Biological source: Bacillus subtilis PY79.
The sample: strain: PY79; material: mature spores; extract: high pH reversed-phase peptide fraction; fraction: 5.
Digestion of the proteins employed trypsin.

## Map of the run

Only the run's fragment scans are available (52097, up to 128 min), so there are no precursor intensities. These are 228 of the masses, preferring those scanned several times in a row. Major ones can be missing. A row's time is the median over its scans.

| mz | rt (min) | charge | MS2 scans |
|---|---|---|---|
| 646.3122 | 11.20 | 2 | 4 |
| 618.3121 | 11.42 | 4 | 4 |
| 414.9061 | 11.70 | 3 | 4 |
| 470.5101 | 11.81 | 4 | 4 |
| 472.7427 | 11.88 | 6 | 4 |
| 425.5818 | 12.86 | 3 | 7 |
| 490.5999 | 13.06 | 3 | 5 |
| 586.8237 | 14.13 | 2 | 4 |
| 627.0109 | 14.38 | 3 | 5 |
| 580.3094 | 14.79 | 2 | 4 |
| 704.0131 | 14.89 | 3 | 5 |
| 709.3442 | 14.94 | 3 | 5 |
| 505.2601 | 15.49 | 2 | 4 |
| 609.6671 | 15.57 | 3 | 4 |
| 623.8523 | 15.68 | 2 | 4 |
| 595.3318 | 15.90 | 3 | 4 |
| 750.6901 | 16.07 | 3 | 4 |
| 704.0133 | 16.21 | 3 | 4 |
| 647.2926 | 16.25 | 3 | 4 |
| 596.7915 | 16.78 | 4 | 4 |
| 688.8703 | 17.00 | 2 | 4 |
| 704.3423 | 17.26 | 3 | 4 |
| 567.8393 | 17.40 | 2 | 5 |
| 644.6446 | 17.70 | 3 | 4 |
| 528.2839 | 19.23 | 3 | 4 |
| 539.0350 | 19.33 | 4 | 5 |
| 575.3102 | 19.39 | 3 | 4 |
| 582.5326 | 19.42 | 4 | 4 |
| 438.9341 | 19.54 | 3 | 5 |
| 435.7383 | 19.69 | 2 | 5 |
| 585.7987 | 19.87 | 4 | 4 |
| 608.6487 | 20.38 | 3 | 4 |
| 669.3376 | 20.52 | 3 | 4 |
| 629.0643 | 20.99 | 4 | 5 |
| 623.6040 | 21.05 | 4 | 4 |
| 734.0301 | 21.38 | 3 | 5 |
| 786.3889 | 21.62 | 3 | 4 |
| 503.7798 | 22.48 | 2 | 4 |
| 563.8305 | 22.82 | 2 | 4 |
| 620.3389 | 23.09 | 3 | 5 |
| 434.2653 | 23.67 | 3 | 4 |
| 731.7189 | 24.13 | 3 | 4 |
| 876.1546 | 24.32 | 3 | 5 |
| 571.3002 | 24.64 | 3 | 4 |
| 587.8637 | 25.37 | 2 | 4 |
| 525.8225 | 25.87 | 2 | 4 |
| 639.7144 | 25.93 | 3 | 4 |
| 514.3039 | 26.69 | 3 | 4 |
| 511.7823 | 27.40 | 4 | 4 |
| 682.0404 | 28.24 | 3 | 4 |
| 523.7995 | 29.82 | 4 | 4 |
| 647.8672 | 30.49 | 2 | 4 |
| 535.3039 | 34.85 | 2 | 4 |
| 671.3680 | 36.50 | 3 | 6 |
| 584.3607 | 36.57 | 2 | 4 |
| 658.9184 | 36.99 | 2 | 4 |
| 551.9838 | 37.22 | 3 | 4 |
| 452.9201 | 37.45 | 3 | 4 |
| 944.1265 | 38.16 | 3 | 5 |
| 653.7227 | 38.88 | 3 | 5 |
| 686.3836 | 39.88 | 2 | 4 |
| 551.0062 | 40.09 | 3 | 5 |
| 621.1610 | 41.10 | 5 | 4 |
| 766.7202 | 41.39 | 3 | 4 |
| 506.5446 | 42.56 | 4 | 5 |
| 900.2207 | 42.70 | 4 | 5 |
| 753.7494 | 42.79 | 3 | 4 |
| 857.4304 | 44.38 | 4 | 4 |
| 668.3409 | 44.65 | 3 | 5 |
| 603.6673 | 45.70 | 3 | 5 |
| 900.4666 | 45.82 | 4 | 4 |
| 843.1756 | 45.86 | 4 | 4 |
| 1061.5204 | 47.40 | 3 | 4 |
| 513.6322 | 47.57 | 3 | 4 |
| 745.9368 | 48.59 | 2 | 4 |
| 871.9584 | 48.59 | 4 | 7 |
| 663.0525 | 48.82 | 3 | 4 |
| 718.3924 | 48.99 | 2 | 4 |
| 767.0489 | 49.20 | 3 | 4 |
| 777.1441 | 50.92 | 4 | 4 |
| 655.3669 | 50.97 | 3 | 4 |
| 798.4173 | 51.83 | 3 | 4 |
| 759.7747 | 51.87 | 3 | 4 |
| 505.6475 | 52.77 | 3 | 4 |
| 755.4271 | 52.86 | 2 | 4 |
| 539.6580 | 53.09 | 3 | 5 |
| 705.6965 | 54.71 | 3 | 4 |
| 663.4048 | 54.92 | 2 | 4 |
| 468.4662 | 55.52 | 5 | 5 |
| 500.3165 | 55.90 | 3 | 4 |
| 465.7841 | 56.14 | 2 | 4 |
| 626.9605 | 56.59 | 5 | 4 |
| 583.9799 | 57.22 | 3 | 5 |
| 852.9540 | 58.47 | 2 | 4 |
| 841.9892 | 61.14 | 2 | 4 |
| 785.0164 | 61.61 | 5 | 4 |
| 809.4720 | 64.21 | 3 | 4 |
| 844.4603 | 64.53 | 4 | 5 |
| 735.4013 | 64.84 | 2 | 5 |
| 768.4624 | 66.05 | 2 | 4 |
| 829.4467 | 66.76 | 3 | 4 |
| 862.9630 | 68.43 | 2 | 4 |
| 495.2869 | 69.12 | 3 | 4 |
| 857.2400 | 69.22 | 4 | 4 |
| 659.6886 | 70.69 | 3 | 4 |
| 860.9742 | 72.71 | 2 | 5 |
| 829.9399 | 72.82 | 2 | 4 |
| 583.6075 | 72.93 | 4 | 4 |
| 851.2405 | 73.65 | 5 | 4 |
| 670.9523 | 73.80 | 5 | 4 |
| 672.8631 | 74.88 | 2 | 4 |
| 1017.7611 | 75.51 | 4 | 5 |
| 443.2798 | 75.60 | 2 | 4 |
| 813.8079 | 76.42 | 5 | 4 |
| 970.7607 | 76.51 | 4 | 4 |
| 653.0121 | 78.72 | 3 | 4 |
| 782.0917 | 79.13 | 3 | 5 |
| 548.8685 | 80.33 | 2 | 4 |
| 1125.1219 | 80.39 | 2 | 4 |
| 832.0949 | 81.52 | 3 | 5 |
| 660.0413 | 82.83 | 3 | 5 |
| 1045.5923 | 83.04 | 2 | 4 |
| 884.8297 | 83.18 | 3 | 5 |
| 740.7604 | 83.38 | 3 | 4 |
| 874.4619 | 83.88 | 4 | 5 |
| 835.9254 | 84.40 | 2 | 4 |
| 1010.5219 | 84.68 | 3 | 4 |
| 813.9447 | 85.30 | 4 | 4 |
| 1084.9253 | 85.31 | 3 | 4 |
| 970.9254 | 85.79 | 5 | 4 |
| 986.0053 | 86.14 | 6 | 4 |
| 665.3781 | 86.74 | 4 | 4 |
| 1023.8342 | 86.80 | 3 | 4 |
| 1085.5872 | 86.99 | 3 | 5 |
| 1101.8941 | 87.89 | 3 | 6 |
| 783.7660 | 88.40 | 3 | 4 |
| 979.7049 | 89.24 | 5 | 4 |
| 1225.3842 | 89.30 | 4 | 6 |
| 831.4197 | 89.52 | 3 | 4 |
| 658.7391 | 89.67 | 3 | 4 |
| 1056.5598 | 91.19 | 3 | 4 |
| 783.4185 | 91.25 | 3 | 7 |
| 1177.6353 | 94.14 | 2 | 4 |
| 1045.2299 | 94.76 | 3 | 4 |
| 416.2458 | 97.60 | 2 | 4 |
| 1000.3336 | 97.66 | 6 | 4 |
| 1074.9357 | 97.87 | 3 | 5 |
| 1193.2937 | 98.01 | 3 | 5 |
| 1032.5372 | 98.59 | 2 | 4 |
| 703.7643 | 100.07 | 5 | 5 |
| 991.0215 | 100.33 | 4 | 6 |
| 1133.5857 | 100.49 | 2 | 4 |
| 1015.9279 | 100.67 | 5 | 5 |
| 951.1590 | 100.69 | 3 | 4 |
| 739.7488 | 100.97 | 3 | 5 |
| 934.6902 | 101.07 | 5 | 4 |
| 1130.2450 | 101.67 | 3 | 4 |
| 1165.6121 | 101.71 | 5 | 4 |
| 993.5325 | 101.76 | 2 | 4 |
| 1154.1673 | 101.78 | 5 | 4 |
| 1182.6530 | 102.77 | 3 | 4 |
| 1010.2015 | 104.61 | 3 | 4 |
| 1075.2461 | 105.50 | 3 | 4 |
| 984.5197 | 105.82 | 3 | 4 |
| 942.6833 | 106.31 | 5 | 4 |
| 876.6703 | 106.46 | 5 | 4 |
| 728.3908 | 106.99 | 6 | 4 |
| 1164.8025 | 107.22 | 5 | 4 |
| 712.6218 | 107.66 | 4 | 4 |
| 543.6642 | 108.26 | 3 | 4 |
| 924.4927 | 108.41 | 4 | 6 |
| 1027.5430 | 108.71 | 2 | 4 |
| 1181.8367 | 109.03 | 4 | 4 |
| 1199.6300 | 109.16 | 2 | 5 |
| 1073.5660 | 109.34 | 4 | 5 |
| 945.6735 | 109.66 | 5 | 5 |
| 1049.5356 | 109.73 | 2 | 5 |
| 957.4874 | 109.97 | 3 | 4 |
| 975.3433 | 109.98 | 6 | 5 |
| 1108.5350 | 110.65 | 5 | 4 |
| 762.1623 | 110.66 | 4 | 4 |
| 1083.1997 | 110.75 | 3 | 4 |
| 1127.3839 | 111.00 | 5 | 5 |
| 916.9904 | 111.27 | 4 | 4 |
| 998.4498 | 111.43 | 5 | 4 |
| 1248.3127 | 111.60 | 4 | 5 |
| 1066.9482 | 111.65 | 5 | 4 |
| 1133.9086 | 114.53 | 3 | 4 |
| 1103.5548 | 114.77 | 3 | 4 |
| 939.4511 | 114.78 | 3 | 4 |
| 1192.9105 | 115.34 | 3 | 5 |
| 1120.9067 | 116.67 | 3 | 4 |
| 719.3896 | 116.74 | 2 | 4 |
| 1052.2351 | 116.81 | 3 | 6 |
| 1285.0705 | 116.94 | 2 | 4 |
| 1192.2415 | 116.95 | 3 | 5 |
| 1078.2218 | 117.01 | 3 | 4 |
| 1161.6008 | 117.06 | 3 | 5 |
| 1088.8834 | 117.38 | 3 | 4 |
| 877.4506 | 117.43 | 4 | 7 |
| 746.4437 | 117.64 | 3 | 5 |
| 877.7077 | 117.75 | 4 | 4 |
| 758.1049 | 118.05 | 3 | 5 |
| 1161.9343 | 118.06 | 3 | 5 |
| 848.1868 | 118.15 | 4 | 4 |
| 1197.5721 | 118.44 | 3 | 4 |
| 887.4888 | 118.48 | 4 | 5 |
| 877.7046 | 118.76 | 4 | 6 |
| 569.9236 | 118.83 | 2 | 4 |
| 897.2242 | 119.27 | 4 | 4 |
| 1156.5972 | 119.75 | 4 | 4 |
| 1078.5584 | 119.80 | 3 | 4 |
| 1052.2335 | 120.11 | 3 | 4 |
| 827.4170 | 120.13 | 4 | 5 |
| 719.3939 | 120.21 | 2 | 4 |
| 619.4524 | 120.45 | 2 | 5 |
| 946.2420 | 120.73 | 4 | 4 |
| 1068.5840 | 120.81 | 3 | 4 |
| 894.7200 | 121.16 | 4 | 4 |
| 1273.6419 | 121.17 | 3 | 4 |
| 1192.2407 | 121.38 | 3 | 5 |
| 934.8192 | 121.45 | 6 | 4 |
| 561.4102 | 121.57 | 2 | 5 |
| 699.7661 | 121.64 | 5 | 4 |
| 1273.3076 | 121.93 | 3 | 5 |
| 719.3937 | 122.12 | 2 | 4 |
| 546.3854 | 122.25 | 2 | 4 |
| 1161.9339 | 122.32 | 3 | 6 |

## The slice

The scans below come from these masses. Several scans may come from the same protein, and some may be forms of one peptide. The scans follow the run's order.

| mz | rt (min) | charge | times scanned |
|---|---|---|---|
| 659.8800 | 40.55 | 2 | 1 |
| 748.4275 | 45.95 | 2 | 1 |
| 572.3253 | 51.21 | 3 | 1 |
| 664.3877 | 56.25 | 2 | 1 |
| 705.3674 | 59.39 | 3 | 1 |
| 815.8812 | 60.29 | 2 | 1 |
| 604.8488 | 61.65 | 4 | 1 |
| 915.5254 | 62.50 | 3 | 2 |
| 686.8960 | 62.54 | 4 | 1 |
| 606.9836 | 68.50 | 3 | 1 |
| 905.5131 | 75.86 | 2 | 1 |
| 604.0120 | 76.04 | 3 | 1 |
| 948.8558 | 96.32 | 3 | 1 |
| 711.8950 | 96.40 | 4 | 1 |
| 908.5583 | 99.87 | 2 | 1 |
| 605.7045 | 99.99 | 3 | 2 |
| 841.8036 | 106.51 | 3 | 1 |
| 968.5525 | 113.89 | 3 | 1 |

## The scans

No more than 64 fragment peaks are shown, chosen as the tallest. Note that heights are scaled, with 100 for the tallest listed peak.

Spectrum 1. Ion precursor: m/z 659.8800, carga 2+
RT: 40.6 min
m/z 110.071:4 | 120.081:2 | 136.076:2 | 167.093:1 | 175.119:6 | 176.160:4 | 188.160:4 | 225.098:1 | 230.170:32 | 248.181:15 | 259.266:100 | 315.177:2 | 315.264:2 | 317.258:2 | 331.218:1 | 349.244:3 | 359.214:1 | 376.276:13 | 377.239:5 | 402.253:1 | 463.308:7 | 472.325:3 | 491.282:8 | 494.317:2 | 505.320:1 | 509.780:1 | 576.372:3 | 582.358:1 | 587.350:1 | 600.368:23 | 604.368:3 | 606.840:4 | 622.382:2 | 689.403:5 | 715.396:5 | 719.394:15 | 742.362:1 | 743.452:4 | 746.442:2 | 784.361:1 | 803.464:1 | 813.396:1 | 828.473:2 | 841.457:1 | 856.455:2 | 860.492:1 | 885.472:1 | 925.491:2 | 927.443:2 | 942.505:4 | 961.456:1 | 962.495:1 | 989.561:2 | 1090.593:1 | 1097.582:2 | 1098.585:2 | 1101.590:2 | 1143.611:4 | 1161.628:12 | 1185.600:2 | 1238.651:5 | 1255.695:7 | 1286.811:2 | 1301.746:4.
Best candidate: [TMT6plex]-FNLN[Deamidated]HSK[TMT6plex]
Match probability: 0.99
Source protein: Lipoate-protein ligase LplJ (lplJ, O07608)
Fragment assignments:
110.071 → imm H
120.081 → imm F
230.170 → tag ion
349.244 → a1
376.276 → y1
377.239 → b1
463.308 → y2
491.282 → b2
576.372 → a3
582.358 → y3-H2O
600.368 → y3
604.368 → b3
715.396 → y4
719.394 → b4
828.473 → y5
856.455 → b5
925.491 → y6-NH3

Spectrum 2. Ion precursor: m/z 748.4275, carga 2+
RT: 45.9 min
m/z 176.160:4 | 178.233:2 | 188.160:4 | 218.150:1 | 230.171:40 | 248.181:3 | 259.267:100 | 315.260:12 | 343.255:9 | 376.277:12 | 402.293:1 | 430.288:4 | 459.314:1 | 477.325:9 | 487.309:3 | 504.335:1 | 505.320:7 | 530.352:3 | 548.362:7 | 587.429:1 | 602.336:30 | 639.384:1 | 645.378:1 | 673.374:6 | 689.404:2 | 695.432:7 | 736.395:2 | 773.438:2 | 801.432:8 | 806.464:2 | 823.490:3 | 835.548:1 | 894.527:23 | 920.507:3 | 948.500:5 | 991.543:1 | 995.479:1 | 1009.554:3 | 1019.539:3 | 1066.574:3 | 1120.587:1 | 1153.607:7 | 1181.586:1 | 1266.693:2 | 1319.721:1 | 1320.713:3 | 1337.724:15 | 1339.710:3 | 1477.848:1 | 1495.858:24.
Best candidate: [TMT6plex]-ISGN[Deamidated]AQFATK[TMT6plex]
Match probability: 0.99
Source protein: Lipoate-protein ligase LplJ (lplJ, O07608)
Fragment assignments:
230.171 → tag ion
315.260 → a1
343.255 → b1
376.277 → y1
402.293 → a2
430.288 → b2
459.314 → a3
477.325 → y2
487.309 → b3
530.352 → y3-H2O
548.362 → y3
602.336 → b4
645.378 → a5
673.374 → b5
695.432 → y4
773.438 → a6
801.432 → b6
806.464 → y5-NH3
823.490 → y5
894.527 → y6
920.507 → a7
948.500 → b7
991.543 → y7-H2O
1009.554 → y7
1019.539 → b8
1066.574 → y8
1120.587 → b9
1153.607 → y9
1495.858 → parent

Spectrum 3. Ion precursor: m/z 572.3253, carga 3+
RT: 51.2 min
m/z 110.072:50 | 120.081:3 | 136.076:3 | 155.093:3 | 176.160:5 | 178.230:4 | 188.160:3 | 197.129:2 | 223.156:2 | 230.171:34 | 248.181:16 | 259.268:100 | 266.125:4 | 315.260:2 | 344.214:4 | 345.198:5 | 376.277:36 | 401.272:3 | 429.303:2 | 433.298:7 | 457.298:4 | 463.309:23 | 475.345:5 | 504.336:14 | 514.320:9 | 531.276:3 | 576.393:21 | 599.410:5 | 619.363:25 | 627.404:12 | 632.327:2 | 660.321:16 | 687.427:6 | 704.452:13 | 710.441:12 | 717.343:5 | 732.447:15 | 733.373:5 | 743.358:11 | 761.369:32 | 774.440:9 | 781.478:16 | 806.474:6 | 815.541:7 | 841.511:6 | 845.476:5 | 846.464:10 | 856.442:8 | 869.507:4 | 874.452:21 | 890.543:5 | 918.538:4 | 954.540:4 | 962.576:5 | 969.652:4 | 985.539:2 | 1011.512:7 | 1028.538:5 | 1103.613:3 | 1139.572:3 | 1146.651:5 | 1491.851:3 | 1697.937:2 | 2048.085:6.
Best candidate: [TMT6plex]-DWETIHQISK[TMT6plex]
Match probability: 0.99
Source protein: Lipoate-protein ligase LplJ (lplJ, O07608)
Fragment assignments:
110.072 → imm H
223.156 → y2-H2O++
230.171 → tag ion
344.214 → y4-NH3++
345.198 → b1
376.277 → y1
463.309 → y2
531.276 → b2
576.393 → y3
632.327 → a3
660.321 → b3
687.427 → y4-NH3
704.452 → y4
733.373 → a4
743.358 → b4-H2O
761.369 → b4
841.511 → y5
856.442 → b5-H2O
874.452 → b5
1011.512 → b6
1139.572 → b7

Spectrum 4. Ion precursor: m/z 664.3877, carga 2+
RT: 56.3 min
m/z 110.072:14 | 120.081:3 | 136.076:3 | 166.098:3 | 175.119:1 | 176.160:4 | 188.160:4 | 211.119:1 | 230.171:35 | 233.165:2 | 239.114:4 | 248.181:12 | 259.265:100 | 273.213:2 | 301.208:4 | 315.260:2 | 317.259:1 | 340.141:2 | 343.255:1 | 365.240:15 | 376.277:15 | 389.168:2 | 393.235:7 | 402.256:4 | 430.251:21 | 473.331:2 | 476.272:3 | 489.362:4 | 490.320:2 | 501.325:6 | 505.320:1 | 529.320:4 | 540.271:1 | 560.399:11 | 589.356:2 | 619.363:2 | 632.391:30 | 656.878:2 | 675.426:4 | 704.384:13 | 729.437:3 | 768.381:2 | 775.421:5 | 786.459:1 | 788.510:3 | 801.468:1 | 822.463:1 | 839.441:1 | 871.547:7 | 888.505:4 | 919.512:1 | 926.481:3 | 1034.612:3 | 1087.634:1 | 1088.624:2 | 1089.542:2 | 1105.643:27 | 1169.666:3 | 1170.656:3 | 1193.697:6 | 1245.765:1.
Best candidate: [TMT6plex]-YM[Oxidation]LDALK[TMT6plex]
Match probability: 0.90
Source protein: Beta sliding clamp (dnaN, P05649)
Fragment assignments:
136.076 → imm Y
230.171 → tag ion
365.240 → a1
376.277 → y1
393.235 → b1
476.272 → b2-CH4SO
489.362 → y2
540.271 → b2
560.399 → y3
589.356 → b3-CH4SO
632.391 → parent-CH4SO++
675.426 → y4
704.384 → b4-CH4SO
768.381 → b4
775.421 → b5-CH4SO
788.510 → y5
871.547 → y6-CH4SO
888.505 → b6-CH4SO

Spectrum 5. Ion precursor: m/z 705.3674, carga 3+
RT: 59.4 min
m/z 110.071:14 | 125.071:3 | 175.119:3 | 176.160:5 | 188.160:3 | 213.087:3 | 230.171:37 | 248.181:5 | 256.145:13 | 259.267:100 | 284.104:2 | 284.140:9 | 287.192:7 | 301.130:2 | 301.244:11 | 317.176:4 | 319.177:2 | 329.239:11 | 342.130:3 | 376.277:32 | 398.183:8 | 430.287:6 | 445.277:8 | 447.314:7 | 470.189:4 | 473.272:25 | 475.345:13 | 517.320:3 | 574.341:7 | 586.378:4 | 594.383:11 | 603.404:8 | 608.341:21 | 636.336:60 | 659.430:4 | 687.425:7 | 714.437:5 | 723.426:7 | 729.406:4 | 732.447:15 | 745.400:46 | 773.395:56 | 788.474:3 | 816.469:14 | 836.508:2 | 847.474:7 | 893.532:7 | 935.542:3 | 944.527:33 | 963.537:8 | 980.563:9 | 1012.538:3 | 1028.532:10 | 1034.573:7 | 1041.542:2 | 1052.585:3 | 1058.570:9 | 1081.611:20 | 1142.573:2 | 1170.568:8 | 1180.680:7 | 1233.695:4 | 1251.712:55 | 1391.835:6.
Best candidate: [TMT6plex]-GWYHPWNPDEQVK[TMT6plex]
Match probability: 0.99
Source protein: Spore coat protein F-like protein YraD (yraD, O06010)
Fragment assignments:
110.071 → imm H
230.171 → tag ion
287.192 → b1
342.130 → internal-PDE
376.277 → y1
398.183 → internal-YHP
445.277 → a2
470.189 → internal-PDEQ
473.272 → b2
475.345 → y2
586.378 → y3-NH3
603.404 → y3
608.341 → a3
636.336 → b3
714.437 → y4-H2O
732.447 → y4
745.400 → a4
773.395 → b4
847.474 → y5
944.527 → y6
1041.542 → y7-NH3
1058.570 → y7
1142.573 → a7
1170.568 → b7
Probably co-isolated: [TMT6plex]-VTSGLEFAK[TMT6plex] (2+), giving b2 430.287, y2 447.314, b3 517.320, b4 574.341, y3 594.383, b5 687.425, y4 723.426, b6 816.469, y5 836.508, y6 893.532, b7 963.537, y7 980.563, b8 1034.573, y8 1081.611

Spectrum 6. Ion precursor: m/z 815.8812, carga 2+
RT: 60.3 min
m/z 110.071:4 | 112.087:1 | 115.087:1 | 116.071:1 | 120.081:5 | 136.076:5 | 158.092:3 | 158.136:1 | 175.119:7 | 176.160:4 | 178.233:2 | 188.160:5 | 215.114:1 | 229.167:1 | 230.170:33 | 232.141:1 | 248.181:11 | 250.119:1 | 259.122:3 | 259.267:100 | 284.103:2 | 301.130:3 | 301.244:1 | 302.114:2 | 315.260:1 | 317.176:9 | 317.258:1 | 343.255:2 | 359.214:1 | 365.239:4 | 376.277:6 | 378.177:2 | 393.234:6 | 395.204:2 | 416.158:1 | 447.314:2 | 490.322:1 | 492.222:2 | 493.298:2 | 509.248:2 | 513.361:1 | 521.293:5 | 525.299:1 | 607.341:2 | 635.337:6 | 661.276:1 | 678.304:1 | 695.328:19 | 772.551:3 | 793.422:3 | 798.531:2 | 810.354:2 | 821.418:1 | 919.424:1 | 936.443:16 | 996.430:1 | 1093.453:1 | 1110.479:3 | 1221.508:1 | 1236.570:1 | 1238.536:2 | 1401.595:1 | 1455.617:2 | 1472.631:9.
Best candidate: [TMT6plex]-YQNWDWNYGR
Match probability: 0.99
Source protein: Lipoate-protein ligase LplJ (lplJ, O07608)
Fragment assignments:
112.087 → imm R-NH3
136.076 → imm Y
158.092 → y1-NH3
175.119 → y1
215.114 → y2-NH3
230.170 → tag ion
232.141 → y2
365.239 → a1
378.177 → y3-NH3
393.234 → b1
395.204 → y3
416.158 → internal-NWD
492.222 → y4-NH3
493.298 → a2
509.248 → y4
521.293 → b2
607.341 → a3
635.337 → b3
678.304 → y5-NH3
695.328 → y5
793.422 → a4
810.354 → y6
821.418 → b4
919.424 → b5-NH3
936.443 → b5
996.430 → y7
1093.453 → y8-NH3
1110.479 → y8
1221.508 → y9-NH3
1236.570 → b7
1238.536 → y9

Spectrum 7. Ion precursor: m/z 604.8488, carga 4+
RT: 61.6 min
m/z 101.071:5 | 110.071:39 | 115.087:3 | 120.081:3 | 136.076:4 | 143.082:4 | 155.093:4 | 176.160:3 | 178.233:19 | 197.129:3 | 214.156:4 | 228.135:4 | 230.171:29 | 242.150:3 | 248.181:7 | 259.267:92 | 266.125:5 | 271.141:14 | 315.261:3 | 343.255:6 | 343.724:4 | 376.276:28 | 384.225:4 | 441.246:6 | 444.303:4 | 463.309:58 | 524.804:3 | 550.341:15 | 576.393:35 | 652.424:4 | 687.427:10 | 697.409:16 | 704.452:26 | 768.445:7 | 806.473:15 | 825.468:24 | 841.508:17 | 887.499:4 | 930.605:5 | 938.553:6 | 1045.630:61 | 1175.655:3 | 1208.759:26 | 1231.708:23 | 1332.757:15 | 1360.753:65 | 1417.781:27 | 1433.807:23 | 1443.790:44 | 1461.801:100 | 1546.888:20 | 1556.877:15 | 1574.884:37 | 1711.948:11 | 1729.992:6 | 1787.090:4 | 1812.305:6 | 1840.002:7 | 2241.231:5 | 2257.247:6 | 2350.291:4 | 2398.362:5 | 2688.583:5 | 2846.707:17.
Best candidate: [TMT6plex]-LTEK[TMT6plex]DWETIHQISK[TMT6plex] picked at isotope +1
Match probability: 0.99
Source protein: Lipoate-protein ligase LplJ (lplJ, O07608)
Fragment assignments:
101.071 → imm Q
110.071 → imm H
214.156 → internal-QI-CO
230.171 → tag ion
242.150 → internal-QI
266.125 → internal-HQ
315.261 → a1
343.255 → b1
343.724 → y4-H2O++
376.276 → y1
444.303 → b2
463.309 → y2
576.393 → y3
687.427 → y4-NH3
704.452 → y4
841.508 → y5
930.605 → b4
1045.630 → b5
1231.708 → b6
1332.757 → a7
1360.753 → b7
1433.807 → a8
1443.790 → b8-H2O
1461.801 → b8
1546.888 → a9
1556.877 → b9-H2O
1574.884 → b9
1711.948 → b10
1840.002 → b11

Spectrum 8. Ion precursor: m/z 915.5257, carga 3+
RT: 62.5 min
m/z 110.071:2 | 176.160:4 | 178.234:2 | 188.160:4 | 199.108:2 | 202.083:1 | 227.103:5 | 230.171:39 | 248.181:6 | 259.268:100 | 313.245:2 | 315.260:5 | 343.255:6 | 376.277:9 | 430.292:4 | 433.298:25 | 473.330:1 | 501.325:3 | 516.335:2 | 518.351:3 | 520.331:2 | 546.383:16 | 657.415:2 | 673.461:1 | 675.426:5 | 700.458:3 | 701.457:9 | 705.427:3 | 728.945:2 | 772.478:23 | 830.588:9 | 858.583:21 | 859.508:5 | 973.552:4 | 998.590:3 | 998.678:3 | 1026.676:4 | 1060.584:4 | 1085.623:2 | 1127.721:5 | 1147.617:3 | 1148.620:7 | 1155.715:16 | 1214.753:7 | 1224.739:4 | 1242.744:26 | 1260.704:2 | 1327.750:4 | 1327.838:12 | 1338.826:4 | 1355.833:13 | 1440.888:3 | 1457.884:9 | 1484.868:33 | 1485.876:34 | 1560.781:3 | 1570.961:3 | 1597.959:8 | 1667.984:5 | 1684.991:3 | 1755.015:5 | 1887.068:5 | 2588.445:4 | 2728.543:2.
Best candidate: [TMT6plex]-LSAK[TMT6plex]PAESIEISSNSPEIGK[TMT6plex]
Match probability: 0.99
Source protein: Beta sliding clamp (dnaN, P05649)
Fragment assignments:
199.108 → internal-PE-CO
202.083 → internal-SN
227.103 → internal-PE
230.171 → tag ion
315.260 → a1
343.255 → b1
376.277 → y1
433.298 → y2
473.330 → a3
501.325 → b3
516.335 → internal-SAK[TMT6plex]
546.383 → y3
657.415 → y4-H2O
675.426 → y4
772.478 → y5
830.588 → a4
858.583 → b4
859.508 → y6
973.552 → y7
998.678 → a6
1026.676 → b6
1060.584 → y8
1127.721 → a7
1147.617 → y9
1155.715 → b7
1214.753 → a8
1224.739 → b8-H2O
1242.744 → b8
1260.704 → y10
1327.838 → a9
1355.833 → b9
1484.868 → b10
1485.876 → b10 iso1
1597.959 → b11
1684.991 → b12

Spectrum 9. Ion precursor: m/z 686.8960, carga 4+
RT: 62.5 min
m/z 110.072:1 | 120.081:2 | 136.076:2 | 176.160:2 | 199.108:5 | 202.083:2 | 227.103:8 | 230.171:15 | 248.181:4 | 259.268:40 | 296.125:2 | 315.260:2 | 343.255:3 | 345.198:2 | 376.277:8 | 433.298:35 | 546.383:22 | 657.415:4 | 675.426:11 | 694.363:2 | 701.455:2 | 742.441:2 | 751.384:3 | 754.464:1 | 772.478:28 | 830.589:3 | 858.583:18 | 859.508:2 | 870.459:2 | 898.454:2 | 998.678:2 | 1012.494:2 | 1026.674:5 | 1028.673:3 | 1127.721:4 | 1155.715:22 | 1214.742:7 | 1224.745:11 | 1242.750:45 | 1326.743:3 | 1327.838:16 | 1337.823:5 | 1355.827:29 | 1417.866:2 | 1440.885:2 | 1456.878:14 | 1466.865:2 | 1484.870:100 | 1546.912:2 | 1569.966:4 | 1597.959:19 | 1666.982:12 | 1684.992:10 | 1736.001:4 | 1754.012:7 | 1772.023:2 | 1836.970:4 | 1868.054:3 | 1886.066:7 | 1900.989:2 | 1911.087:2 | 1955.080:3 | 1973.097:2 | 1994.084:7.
The same neutral mass as scan 8, in a different charge state and at about the same time. The peaks in common include scan 8's b11, b12, y1, y2, y3, y4, y5 and y6.
Best candidate: [TMT6plex]-LSAK[TMT6plex]PAESIEISSNSPEIGK[TMT6plex]
Match probability: 0.99
Source protein: Beta sliding clamp (dnaN, P05649)
Fragment assignments:
199.108 → internal-PE-CO
202.083 → internal-SN
227.103 → internal-PE
230.171 → tag ion
315.260 → a1
343.255 → b1
376.277 → y1
433.298 → y2
546.383 → y3
657.415 → y4-H2O
675.426 → y4
754.464 → y5-H2O
772.478 → y5
830.589 → a4
858.583 → b4
859.508 → y6
998.678 → a6
1026.674 → b6
1127.721 → a7
1155.715 → b7
1224.745 → b8-H2O
1242.750 → b8
1327.838 → a9
1337.823 → b9-H2O
1355.827 → b9
1456.878 → a10
1466.865 → b10-H2O
1484.870 → b10
1569.966 → a11
1597.959 → b11
1666.982 → b12-H2O
1684.992 → b12
1754.012 → b13-H2O
1772.023 → b13
1868.054 → b14-H2O
1886.066 → b14
1955.080 → b15-H2O
1973.097 → b15

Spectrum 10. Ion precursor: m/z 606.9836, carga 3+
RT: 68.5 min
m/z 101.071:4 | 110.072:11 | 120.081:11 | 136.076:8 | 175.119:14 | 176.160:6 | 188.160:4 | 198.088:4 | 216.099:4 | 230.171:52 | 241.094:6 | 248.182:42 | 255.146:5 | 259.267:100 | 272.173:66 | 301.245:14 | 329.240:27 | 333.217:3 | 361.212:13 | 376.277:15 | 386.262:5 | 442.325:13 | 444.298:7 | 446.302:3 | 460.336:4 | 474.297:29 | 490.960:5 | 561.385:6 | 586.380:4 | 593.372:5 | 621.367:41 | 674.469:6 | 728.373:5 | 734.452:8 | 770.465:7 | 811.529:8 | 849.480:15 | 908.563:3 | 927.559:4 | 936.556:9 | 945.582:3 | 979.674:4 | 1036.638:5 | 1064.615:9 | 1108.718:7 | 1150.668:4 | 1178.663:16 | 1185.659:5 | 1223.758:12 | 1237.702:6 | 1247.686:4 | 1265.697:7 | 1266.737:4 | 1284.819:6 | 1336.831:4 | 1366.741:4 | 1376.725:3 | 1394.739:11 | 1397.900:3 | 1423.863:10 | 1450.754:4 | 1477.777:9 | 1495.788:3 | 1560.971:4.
Best candidate: [TMT6plex]-MLFIDNQNINDPR
Match probability: 0.99
Source protein: Lipoate-protein ligase LplJ (lplJ, O07608)
Fragment assignments:
101.071 → imm Q
120.081 → imm F
175.119 → y1
230.171 → tag ion
255.146 → y2-NH3
272.173 → y2
333.217 → a1
361.212 → b1
446.302 → a2
474.297 → b2
593.372 → a3
621.367 → b3
728.373 → y6
734.452 → b4
849.480 → b5

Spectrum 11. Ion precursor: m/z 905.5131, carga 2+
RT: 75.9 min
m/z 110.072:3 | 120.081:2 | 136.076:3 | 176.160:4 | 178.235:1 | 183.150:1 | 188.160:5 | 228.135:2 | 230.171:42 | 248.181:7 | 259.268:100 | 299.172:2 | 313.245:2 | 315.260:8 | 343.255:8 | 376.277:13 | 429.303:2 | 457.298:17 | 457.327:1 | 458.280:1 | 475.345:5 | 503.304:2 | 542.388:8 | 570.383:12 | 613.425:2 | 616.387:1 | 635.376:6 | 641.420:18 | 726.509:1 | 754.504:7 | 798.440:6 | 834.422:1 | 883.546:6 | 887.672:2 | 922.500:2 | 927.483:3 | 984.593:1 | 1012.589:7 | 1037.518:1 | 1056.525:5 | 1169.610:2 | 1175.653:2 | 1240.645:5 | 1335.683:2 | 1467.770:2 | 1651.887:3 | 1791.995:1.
Best candidate: [TMT6plex]-INLAIEEYC[Carbamidomethyl]VK[TMT6plex]
Match probability: 0.99
Source protein: Lipoate-protein ligase LplJ (lplJ, O07608)
Fragment assignments:
136.076 → imm Y
228.135 → internal-NL
230.171 → tag ion
299.172 → internal-NLA
315.260 → a1
343.255 → b1
376.277 → y1
429.303 → a2
457.298 → b2
475.345 → y2
542.388 → a3
570.383 → b3
613.425 → a4
635.376 → y3
641.420 → b4
726.509 → a5
754.504 → b5
798.440 → y4
883.546 → b6
927.483 → y5
984.593 → a7
1012.589 → b7
1056.525 → y6
1169.610 → y7
1175.653 → b8
1240.645 → y8
1335.683 → b9
1467.770 → y10

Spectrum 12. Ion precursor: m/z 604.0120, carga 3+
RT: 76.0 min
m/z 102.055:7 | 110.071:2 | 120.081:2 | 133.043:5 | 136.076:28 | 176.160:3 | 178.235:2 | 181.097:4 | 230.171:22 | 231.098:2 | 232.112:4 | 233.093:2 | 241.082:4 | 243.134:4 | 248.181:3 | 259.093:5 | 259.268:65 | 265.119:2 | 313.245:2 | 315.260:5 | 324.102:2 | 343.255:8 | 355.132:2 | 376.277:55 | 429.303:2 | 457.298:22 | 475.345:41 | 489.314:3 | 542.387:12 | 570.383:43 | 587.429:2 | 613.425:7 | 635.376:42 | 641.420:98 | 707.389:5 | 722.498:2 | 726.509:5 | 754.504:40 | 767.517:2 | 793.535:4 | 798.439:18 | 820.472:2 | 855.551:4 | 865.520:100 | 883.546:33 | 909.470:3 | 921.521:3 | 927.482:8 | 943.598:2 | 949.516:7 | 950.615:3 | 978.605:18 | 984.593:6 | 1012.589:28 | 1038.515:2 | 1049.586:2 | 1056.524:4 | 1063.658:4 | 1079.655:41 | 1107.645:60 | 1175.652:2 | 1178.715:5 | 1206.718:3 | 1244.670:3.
The same neutral mass as scan 11, in a different charge state and at about the same time. The peaks in common include that scan's b7, b8, y1, y2, y3, y4, y5 and y6.
Best candidate: [TMT6plex]-INLAIEEYC[Carbamidomethyl]VK[TMT6plex]
Match probability: 0.99
Source protein: Lipoate-protein ligase LplJ (lplJ, O07608)
Fragment assignments:
102.055 → imm E
133.043 → imm C(cam)
136.076 → imm Y
230.171 → tag ion
231.098 → internal-EE-CO
241.082 → internal-EE-H2O
243.134 → internal-IE
259.093 → internal-EE
315.260 → a1
324.102 → internal-YC[Carbamidomethyl]
343.255 → b1
376.277 → y1
429.303 → a2
457.298 → b2
475.345 → y2
542.387 → a3
570.383 → b3
613.425 → a4
635.376 → y3
641.420 → b4
726.509 → a5
754.504 → b5
798.439 → y4
855.551 → a6
883.546 → b6
909.470 → y5-H2O
927.482 → y5
984.593 → a7
1012.589 → b7
1038.515 → y6-H2O
1056.524 → y6
1175.652 → b8

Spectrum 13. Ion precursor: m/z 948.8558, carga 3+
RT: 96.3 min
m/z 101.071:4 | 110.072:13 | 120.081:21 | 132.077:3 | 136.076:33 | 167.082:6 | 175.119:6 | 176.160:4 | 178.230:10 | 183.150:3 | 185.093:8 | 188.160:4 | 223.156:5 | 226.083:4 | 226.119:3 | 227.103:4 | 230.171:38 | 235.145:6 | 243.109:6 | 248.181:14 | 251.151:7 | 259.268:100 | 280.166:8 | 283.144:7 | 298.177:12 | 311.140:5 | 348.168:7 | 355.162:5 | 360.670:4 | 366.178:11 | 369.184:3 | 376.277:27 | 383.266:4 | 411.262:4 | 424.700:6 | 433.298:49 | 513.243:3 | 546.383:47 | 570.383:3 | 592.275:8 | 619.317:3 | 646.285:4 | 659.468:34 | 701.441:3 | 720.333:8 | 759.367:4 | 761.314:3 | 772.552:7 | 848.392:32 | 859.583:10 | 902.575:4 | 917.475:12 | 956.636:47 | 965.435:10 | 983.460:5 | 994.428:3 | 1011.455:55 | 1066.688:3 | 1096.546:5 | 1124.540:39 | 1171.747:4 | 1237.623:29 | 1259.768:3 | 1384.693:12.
Best candidate: HLDPEQQYLLFYVNQPSIIIGK[TMT6plex]
Match probability: 0.99
Source protein: Lipoate-protein ligase LplJ (lplJ, O07608)
Fragment assignments:
101.071 → imm Q
110.072 → imm H
120.081 → imm F
136.076 → imm Y
167.082 → internal-PS-H2O
185.093 → internal-PS
223.156 → a2
226.119 → internal-QP
227.103 → internal-PE
230.171 → tag ion
243.109 → internal-NQ
251.151 → b2
280.166 → internal-PSI-H2O
283.144 → internal-FY-CO
298.177 → internal-PSI
311.140 → internal-FY
348.168 → b3-H2O
355.162 → internal-PEQ
360.670 → b6++
366.178 → b3
376.277 → y1
411.262 → internal-PSII
424.700 → b7++
433.298 → y2
546.383 → y3
592.275 → b5
619.317 → b10++
646.285 → internal-PEQQY
659.468 → y4
720.333 → b6
759.367 → internal-PEQQYL
772.552 → y5
848.392 → b7
859.583 → y6
956.636 → y7
983.460 → a8
994.428 → b8-NH3
1011.455 → b8
1066.688 → y8-H2O
1096.546 → a9
1124.540 → b9
1237.623 → b10
1384.693 → b11

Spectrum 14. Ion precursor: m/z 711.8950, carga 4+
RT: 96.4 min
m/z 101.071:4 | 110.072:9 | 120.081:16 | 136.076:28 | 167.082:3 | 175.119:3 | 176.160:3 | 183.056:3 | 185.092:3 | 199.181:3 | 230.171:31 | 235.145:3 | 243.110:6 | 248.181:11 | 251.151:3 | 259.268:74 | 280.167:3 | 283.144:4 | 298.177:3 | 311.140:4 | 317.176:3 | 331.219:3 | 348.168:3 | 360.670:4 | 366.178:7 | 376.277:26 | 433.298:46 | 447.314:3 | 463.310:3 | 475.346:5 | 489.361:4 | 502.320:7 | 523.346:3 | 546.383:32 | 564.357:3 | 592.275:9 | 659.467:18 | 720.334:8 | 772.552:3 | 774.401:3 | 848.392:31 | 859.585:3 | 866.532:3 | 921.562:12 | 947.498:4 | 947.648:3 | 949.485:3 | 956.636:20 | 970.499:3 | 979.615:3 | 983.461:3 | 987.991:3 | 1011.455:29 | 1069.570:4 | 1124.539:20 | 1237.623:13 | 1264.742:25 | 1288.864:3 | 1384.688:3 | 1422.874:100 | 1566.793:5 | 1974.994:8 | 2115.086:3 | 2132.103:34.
Same neutral mass as scan 13, at another charge and at about the same time. The peaks in common include scan 13's b11, y1, y2, y3, y4, y5, y6 and y7.
Best candidate: HLDPEQQYLLFYVNQPSIIIGK[TMT6plex]
Match probability: 0.99
Source protein: Lipoate-protein ligase LplJ (lplJ, O07608)
Fragment assignments:
101.071 → imm Q
110.072 → imm H
120.081 → imm F
136.076 → imm Y
167.082 → internal-PS-H2O
185.092 → internal-PS
230.171 → tag ion
243.110 → internal-NQ
251.151 → b2
280.167 → internal-PSI-H2O
283.144 → internal-FY-CO
298.177 → internal-PSI
311.140 → internal-FY
348.168 → b3-H2O
360.670 → b6++
366.178 → b3
376.277 → y1
433.298 → y2
546.383 → y3
592.275 → b5
659.467 → y4
720.334 → b6
772.552 → y5
848.392 → b7
859.585 → y6
956.636 → y7
983.461 → a8
1011.455 → b8
1124.539 → b9
1237.623 → b10
1384.688 → b11

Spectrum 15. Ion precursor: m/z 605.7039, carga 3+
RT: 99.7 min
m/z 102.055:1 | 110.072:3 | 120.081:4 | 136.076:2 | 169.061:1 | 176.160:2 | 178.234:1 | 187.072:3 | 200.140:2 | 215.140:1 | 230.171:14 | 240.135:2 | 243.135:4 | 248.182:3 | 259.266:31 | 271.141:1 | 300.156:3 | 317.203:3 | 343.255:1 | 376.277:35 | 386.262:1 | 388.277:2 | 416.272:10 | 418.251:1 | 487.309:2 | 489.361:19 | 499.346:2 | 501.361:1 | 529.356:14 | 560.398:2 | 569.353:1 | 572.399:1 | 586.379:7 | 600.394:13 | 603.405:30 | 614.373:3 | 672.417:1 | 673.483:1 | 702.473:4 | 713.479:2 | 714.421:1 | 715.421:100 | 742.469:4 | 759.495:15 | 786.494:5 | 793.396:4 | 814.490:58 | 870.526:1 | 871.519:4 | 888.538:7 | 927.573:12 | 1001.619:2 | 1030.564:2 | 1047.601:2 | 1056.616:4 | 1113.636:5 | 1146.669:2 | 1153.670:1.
Best candidate: [TMT6plex]-SVIADVLEGVNLK[TMT6plex]
Match probability: 0.99
Source protein: Lipoate-protein ligase LplJ (lplJ, O07608)
Fragment assignments:
102.055 → imm E
187.072 → internal-AD
215.140 → internal-LE-CO
230.171 → tag ion
243.135 → internal-LE
271.141 → internal-GVN
300.156 → internal-IAD
317.203 → b1
376.277 → y1
388.277 → a2
416.272 → b2
489.361 → y2
501.361 → a3
529.356 → b3
572.399 → a4
586.379 → y3-NH3
600.394 → b4
603.405 → y3
702.473 → y4
715.421 → b5
742.469 → y5-NH3
759.495 → y5
786.494 → a6
814.490 → b6
870.526 → y6-H2O
871.519 → y6-NH3
888.538 → y6
927.573 → b7
1001.619 → y7
1056.616 → b8
1113.636 → b9

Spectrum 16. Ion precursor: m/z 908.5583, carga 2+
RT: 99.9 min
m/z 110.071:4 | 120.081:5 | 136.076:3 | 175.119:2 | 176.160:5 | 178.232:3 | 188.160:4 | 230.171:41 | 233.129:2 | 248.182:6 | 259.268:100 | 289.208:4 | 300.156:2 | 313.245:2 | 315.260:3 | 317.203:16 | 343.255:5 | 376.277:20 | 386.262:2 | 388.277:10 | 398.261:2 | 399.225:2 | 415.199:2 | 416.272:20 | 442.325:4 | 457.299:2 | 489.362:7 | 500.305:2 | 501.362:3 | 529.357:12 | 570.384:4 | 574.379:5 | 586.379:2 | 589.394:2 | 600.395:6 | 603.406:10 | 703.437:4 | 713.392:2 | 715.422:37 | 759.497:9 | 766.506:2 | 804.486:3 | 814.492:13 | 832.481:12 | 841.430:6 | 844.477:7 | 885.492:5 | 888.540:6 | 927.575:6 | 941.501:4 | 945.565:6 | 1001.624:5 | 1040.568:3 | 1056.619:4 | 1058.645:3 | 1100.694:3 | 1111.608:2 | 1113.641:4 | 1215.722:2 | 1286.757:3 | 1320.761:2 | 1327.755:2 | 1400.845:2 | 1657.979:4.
Best candidate: [TMT6plex]-SVIADVLEGVNLK[TMT6plex] picked at isotope +1
Match probability: 0.99
Source protein: Lipoate-protein ligase LplJ (lplJ, O07608)
Fragment assignments:
230.171 → tag ion
289.208 → a1
300.156 → internal-IAD
317.203 → b1
376.277 → y1
388.277 → a2
398.261 → b2-H2O
399.225 → internal-VIAD
416.272 → b2
489.362 → y2
501.362 → a3
529.357 → b3
586.379 → y3-NH3
600.395 → b4
603.406 → y3
715.422 → b5
759.497 → y5
814.492 → b6
888.540 → y6
927.575 → b7
1001.624 → y7
1056.619 → b8
1100.694 → y8
1113.641 → b9
1215.722 → y9
1286.757 → y10

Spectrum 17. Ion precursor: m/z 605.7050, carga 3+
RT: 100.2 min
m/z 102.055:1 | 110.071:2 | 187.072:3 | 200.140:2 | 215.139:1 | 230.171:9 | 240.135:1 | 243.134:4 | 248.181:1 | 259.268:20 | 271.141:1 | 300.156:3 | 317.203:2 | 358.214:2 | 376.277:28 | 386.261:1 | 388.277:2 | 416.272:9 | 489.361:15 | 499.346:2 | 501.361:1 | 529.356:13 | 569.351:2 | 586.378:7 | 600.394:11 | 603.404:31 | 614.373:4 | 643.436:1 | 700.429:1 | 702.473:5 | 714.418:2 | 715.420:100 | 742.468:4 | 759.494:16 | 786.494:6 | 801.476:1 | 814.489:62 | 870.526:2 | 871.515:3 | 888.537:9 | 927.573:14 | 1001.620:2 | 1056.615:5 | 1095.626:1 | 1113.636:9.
The same precursor as scan 15. Recurring here: scan 15's b9, y1, y2, y3, y4, y5, y6 and y7.
Best candidate: [TMT6plex]-SVIADVLEGVNLK[TMT6plex]
Match probability: 0.99
Source protein: Lipoate-protein ligase LplJ (lplJ, O07608)
Fragment assignments:
102.055 → imm E
187.072 → internal-AD
215.139 → internal-LE-CO
230.171 → tag ion
243.134 → internal-LE
271.141 → internal-GVN
300.156 → internal-IAD
317.203 → b1
376.277 → y1
388.277 → a2
416.272 → b2
489.361 → y2
501.361 → a3
529.356 → b3
586.378 → y3-NH3
600.394 → b4
603.404 → y3
700.429 → y11++
702.473 → y4
715.420 → b5
742.468 → y5-NH3
759.494 → y5
786.494 → a6
814.489 → b6
870.526 → y6-H2O
871.515 → y6-NH3
888.537 → y6
927.573 → b7
1001.620 → y7
1056.615 → b8
1095.626 → b9-H2O
1113.636 → b9

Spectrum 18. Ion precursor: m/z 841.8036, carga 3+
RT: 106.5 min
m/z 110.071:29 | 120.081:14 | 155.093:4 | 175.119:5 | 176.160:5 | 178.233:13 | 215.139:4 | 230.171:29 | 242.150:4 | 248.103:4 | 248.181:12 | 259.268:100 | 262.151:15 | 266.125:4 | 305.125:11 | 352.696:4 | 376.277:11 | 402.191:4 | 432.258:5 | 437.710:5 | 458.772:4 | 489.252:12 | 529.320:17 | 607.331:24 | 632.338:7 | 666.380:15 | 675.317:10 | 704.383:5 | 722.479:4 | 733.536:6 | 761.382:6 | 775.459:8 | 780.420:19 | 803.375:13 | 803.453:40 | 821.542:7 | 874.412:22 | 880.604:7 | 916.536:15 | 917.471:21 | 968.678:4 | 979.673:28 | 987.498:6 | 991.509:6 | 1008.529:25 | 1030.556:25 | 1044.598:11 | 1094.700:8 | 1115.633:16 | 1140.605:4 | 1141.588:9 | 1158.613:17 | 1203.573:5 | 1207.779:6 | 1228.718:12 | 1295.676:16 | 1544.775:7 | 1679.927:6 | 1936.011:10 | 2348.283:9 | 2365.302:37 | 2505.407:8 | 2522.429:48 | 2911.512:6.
Best candidate: [TMT6plex]-FTEPVIQALHQLGVEAELSGR
Match probability: 0.90
Source protein: Lipoate-protein ligase LplJ (lplJ, O07608)
Fragment assignments:
110.071 → imm H
120.081 → imm F
175.119 → y1
230.171 → tag ion
432.258 → y4
607.331 → b3
632.338 → y6
704.383 → b4
761.382 → y7
775.459 → a5
803.453 → b5
916.536 → b6
917.471 → y9
1030.556 → y10
1044.598 → b7
1115.633 → b8
1140.605 → y11-H2O
1141.588 → y11-NH3
1158.613 → y11
1228.718 → b9
1295.676 → y12

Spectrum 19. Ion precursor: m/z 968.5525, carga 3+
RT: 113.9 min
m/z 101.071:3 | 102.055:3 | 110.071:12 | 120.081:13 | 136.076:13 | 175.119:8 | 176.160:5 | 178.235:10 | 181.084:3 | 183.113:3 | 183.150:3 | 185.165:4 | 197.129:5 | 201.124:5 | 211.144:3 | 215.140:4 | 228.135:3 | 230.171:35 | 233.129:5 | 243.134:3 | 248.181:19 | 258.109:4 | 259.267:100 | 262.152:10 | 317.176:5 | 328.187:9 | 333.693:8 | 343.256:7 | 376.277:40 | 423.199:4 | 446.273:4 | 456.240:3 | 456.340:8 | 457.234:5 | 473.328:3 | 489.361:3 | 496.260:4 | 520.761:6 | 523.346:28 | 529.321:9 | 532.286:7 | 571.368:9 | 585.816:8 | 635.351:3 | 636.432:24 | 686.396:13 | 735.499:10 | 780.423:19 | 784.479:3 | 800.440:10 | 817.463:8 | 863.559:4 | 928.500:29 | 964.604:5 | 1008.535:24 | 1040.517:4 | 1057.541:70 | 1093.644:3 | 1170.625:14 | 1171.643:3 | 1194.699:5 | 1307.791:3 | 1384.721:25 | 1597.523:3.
Best candidate: [TMT6plex]-ILDDNQELVDIVITETQVLFK[TMT6plex]
Match probability: 0.99
Source protein: Beta sliding clamp (dnaN, P05649)
Fragment assignments:
101.071 → imm Q
102.055 → imm E
120.081 → imm F
197.129 → internal-IT-H2O
215.140 → internal-IT
228.135 → internal-QV
230.171 → tag ion
243.134 → internal-EL
258.109 → internal-QE
328.187 → internal-LVD
343.256 → b1
376.277 → y1
456.340 → b2
457.234 → internal-ELVD
523.346 → y2
571.368 → b3
636.432 → y3
686.396 → b4
735.499 → y4
800.440 → b5
863.559 → y5
928.500 → b6
964.604 → y6
1040.517 → b7-NH3
1057.541 → b7
1093.644 → y7
1170.625 → b8
1194.699 → y8
1307.791 → y9
1384.721 → b10

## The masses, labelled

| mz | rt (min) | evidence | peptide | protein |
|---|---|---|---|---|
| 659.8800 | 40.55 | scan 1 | [TMT6plex]-FNLN[Deamidated]HSK[TMT6plex] | lplJ |
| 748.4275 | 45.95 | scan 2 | [TMT6plex]-ISGN[Deamidated]AQFATK[TMT6plex] | lplJ |
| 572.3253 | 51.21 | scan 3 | [TMT6plex]-DWETIHQISK[TMT6plex] | lplJ |
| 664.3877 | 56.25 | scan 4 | [TMT6plex]-YM[Oxidation]LDALK[TMT6plex] | dnaN |
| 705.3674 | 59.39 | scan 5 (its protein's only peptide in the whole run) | [TMT6plex]-GWYHPWNPDEQVK[TMT6plex] | yraD (rests on one peptide) |
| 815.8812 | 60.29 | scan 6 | [TMT6plex]-YQNWDWNYGR | lplJ |
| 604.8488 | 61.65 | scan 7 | [TMT6plex]-LTEK[TMT6plex]DWETIHQISK[TMT6plex] picked at isotope +1 | lplJ |
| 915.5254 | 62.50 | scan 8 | [TMT6plex]-LSAK[TMT6plex]PAESIEISSNSPEIGK[TMT6plex] | dnaN |
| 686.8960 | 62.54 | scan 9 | [TMT6plex]-LSAK[TMT6plex]PAESIEISSNSPEIGK[TMT6plex] | dnaN |
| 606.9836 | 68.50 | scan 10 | [TMT6plex]-MLFIDNQNINDPR | lplJ |
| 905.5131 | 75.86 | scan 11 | [TMT6plex]-INLAIEEYC[Carbamidomethyl]VK[TMT6plex] | lplJ |
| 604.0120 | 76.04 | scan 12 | [TMT6plex]-INLAIEEYC[Carbamidomethyl]VK[TMT6plex] | lplJ |
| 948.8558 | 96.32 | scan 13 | HLDPEQQYLLFYVNQPSIIIGK[TMT6plex] | lplJ |
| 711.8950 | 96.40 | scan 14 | HLDPEQQYLLFYVNQPSIIIGK[TMT6plex] | lplJ |
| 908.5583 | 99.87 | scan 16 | [TMT6plex]-SVIADVLEGVNLK[TMT6plex] picked at isotope +1 | lplJ |
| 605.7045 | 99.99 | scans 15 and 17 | [TMT6plex]-SVIADVLEGVNLK[TMT6plex] | lplJ |
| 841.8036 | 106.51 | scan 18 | [TMT6plex]-FTEPVIQALHQLGVEAELSGR | lplJ |
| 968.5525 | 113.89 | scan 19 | [TMT6plex]-ILDDNQELVDIVITETQVLFK[TMT6plex] | dnaN |

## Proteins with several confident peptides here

- Scans 1, 2, 3, 6, 7, 10, 11, 12, 13, 14, 15, 16, 17 and 18: 10 peptides of Lipoate-protein ligase LplJ (lplJ, O07608). These scans cover residues 1-46, 102-122, 132-141, 220-233, 236-245, 249-255 and 303-315 of its 331 residues.
- Scans 4, 8, 9 and 19: 3 peptides of Beta sliding clamp (dnaN, P05649). These scans cover residues 214-234, 292-311 and 334-340 of its 378 residues.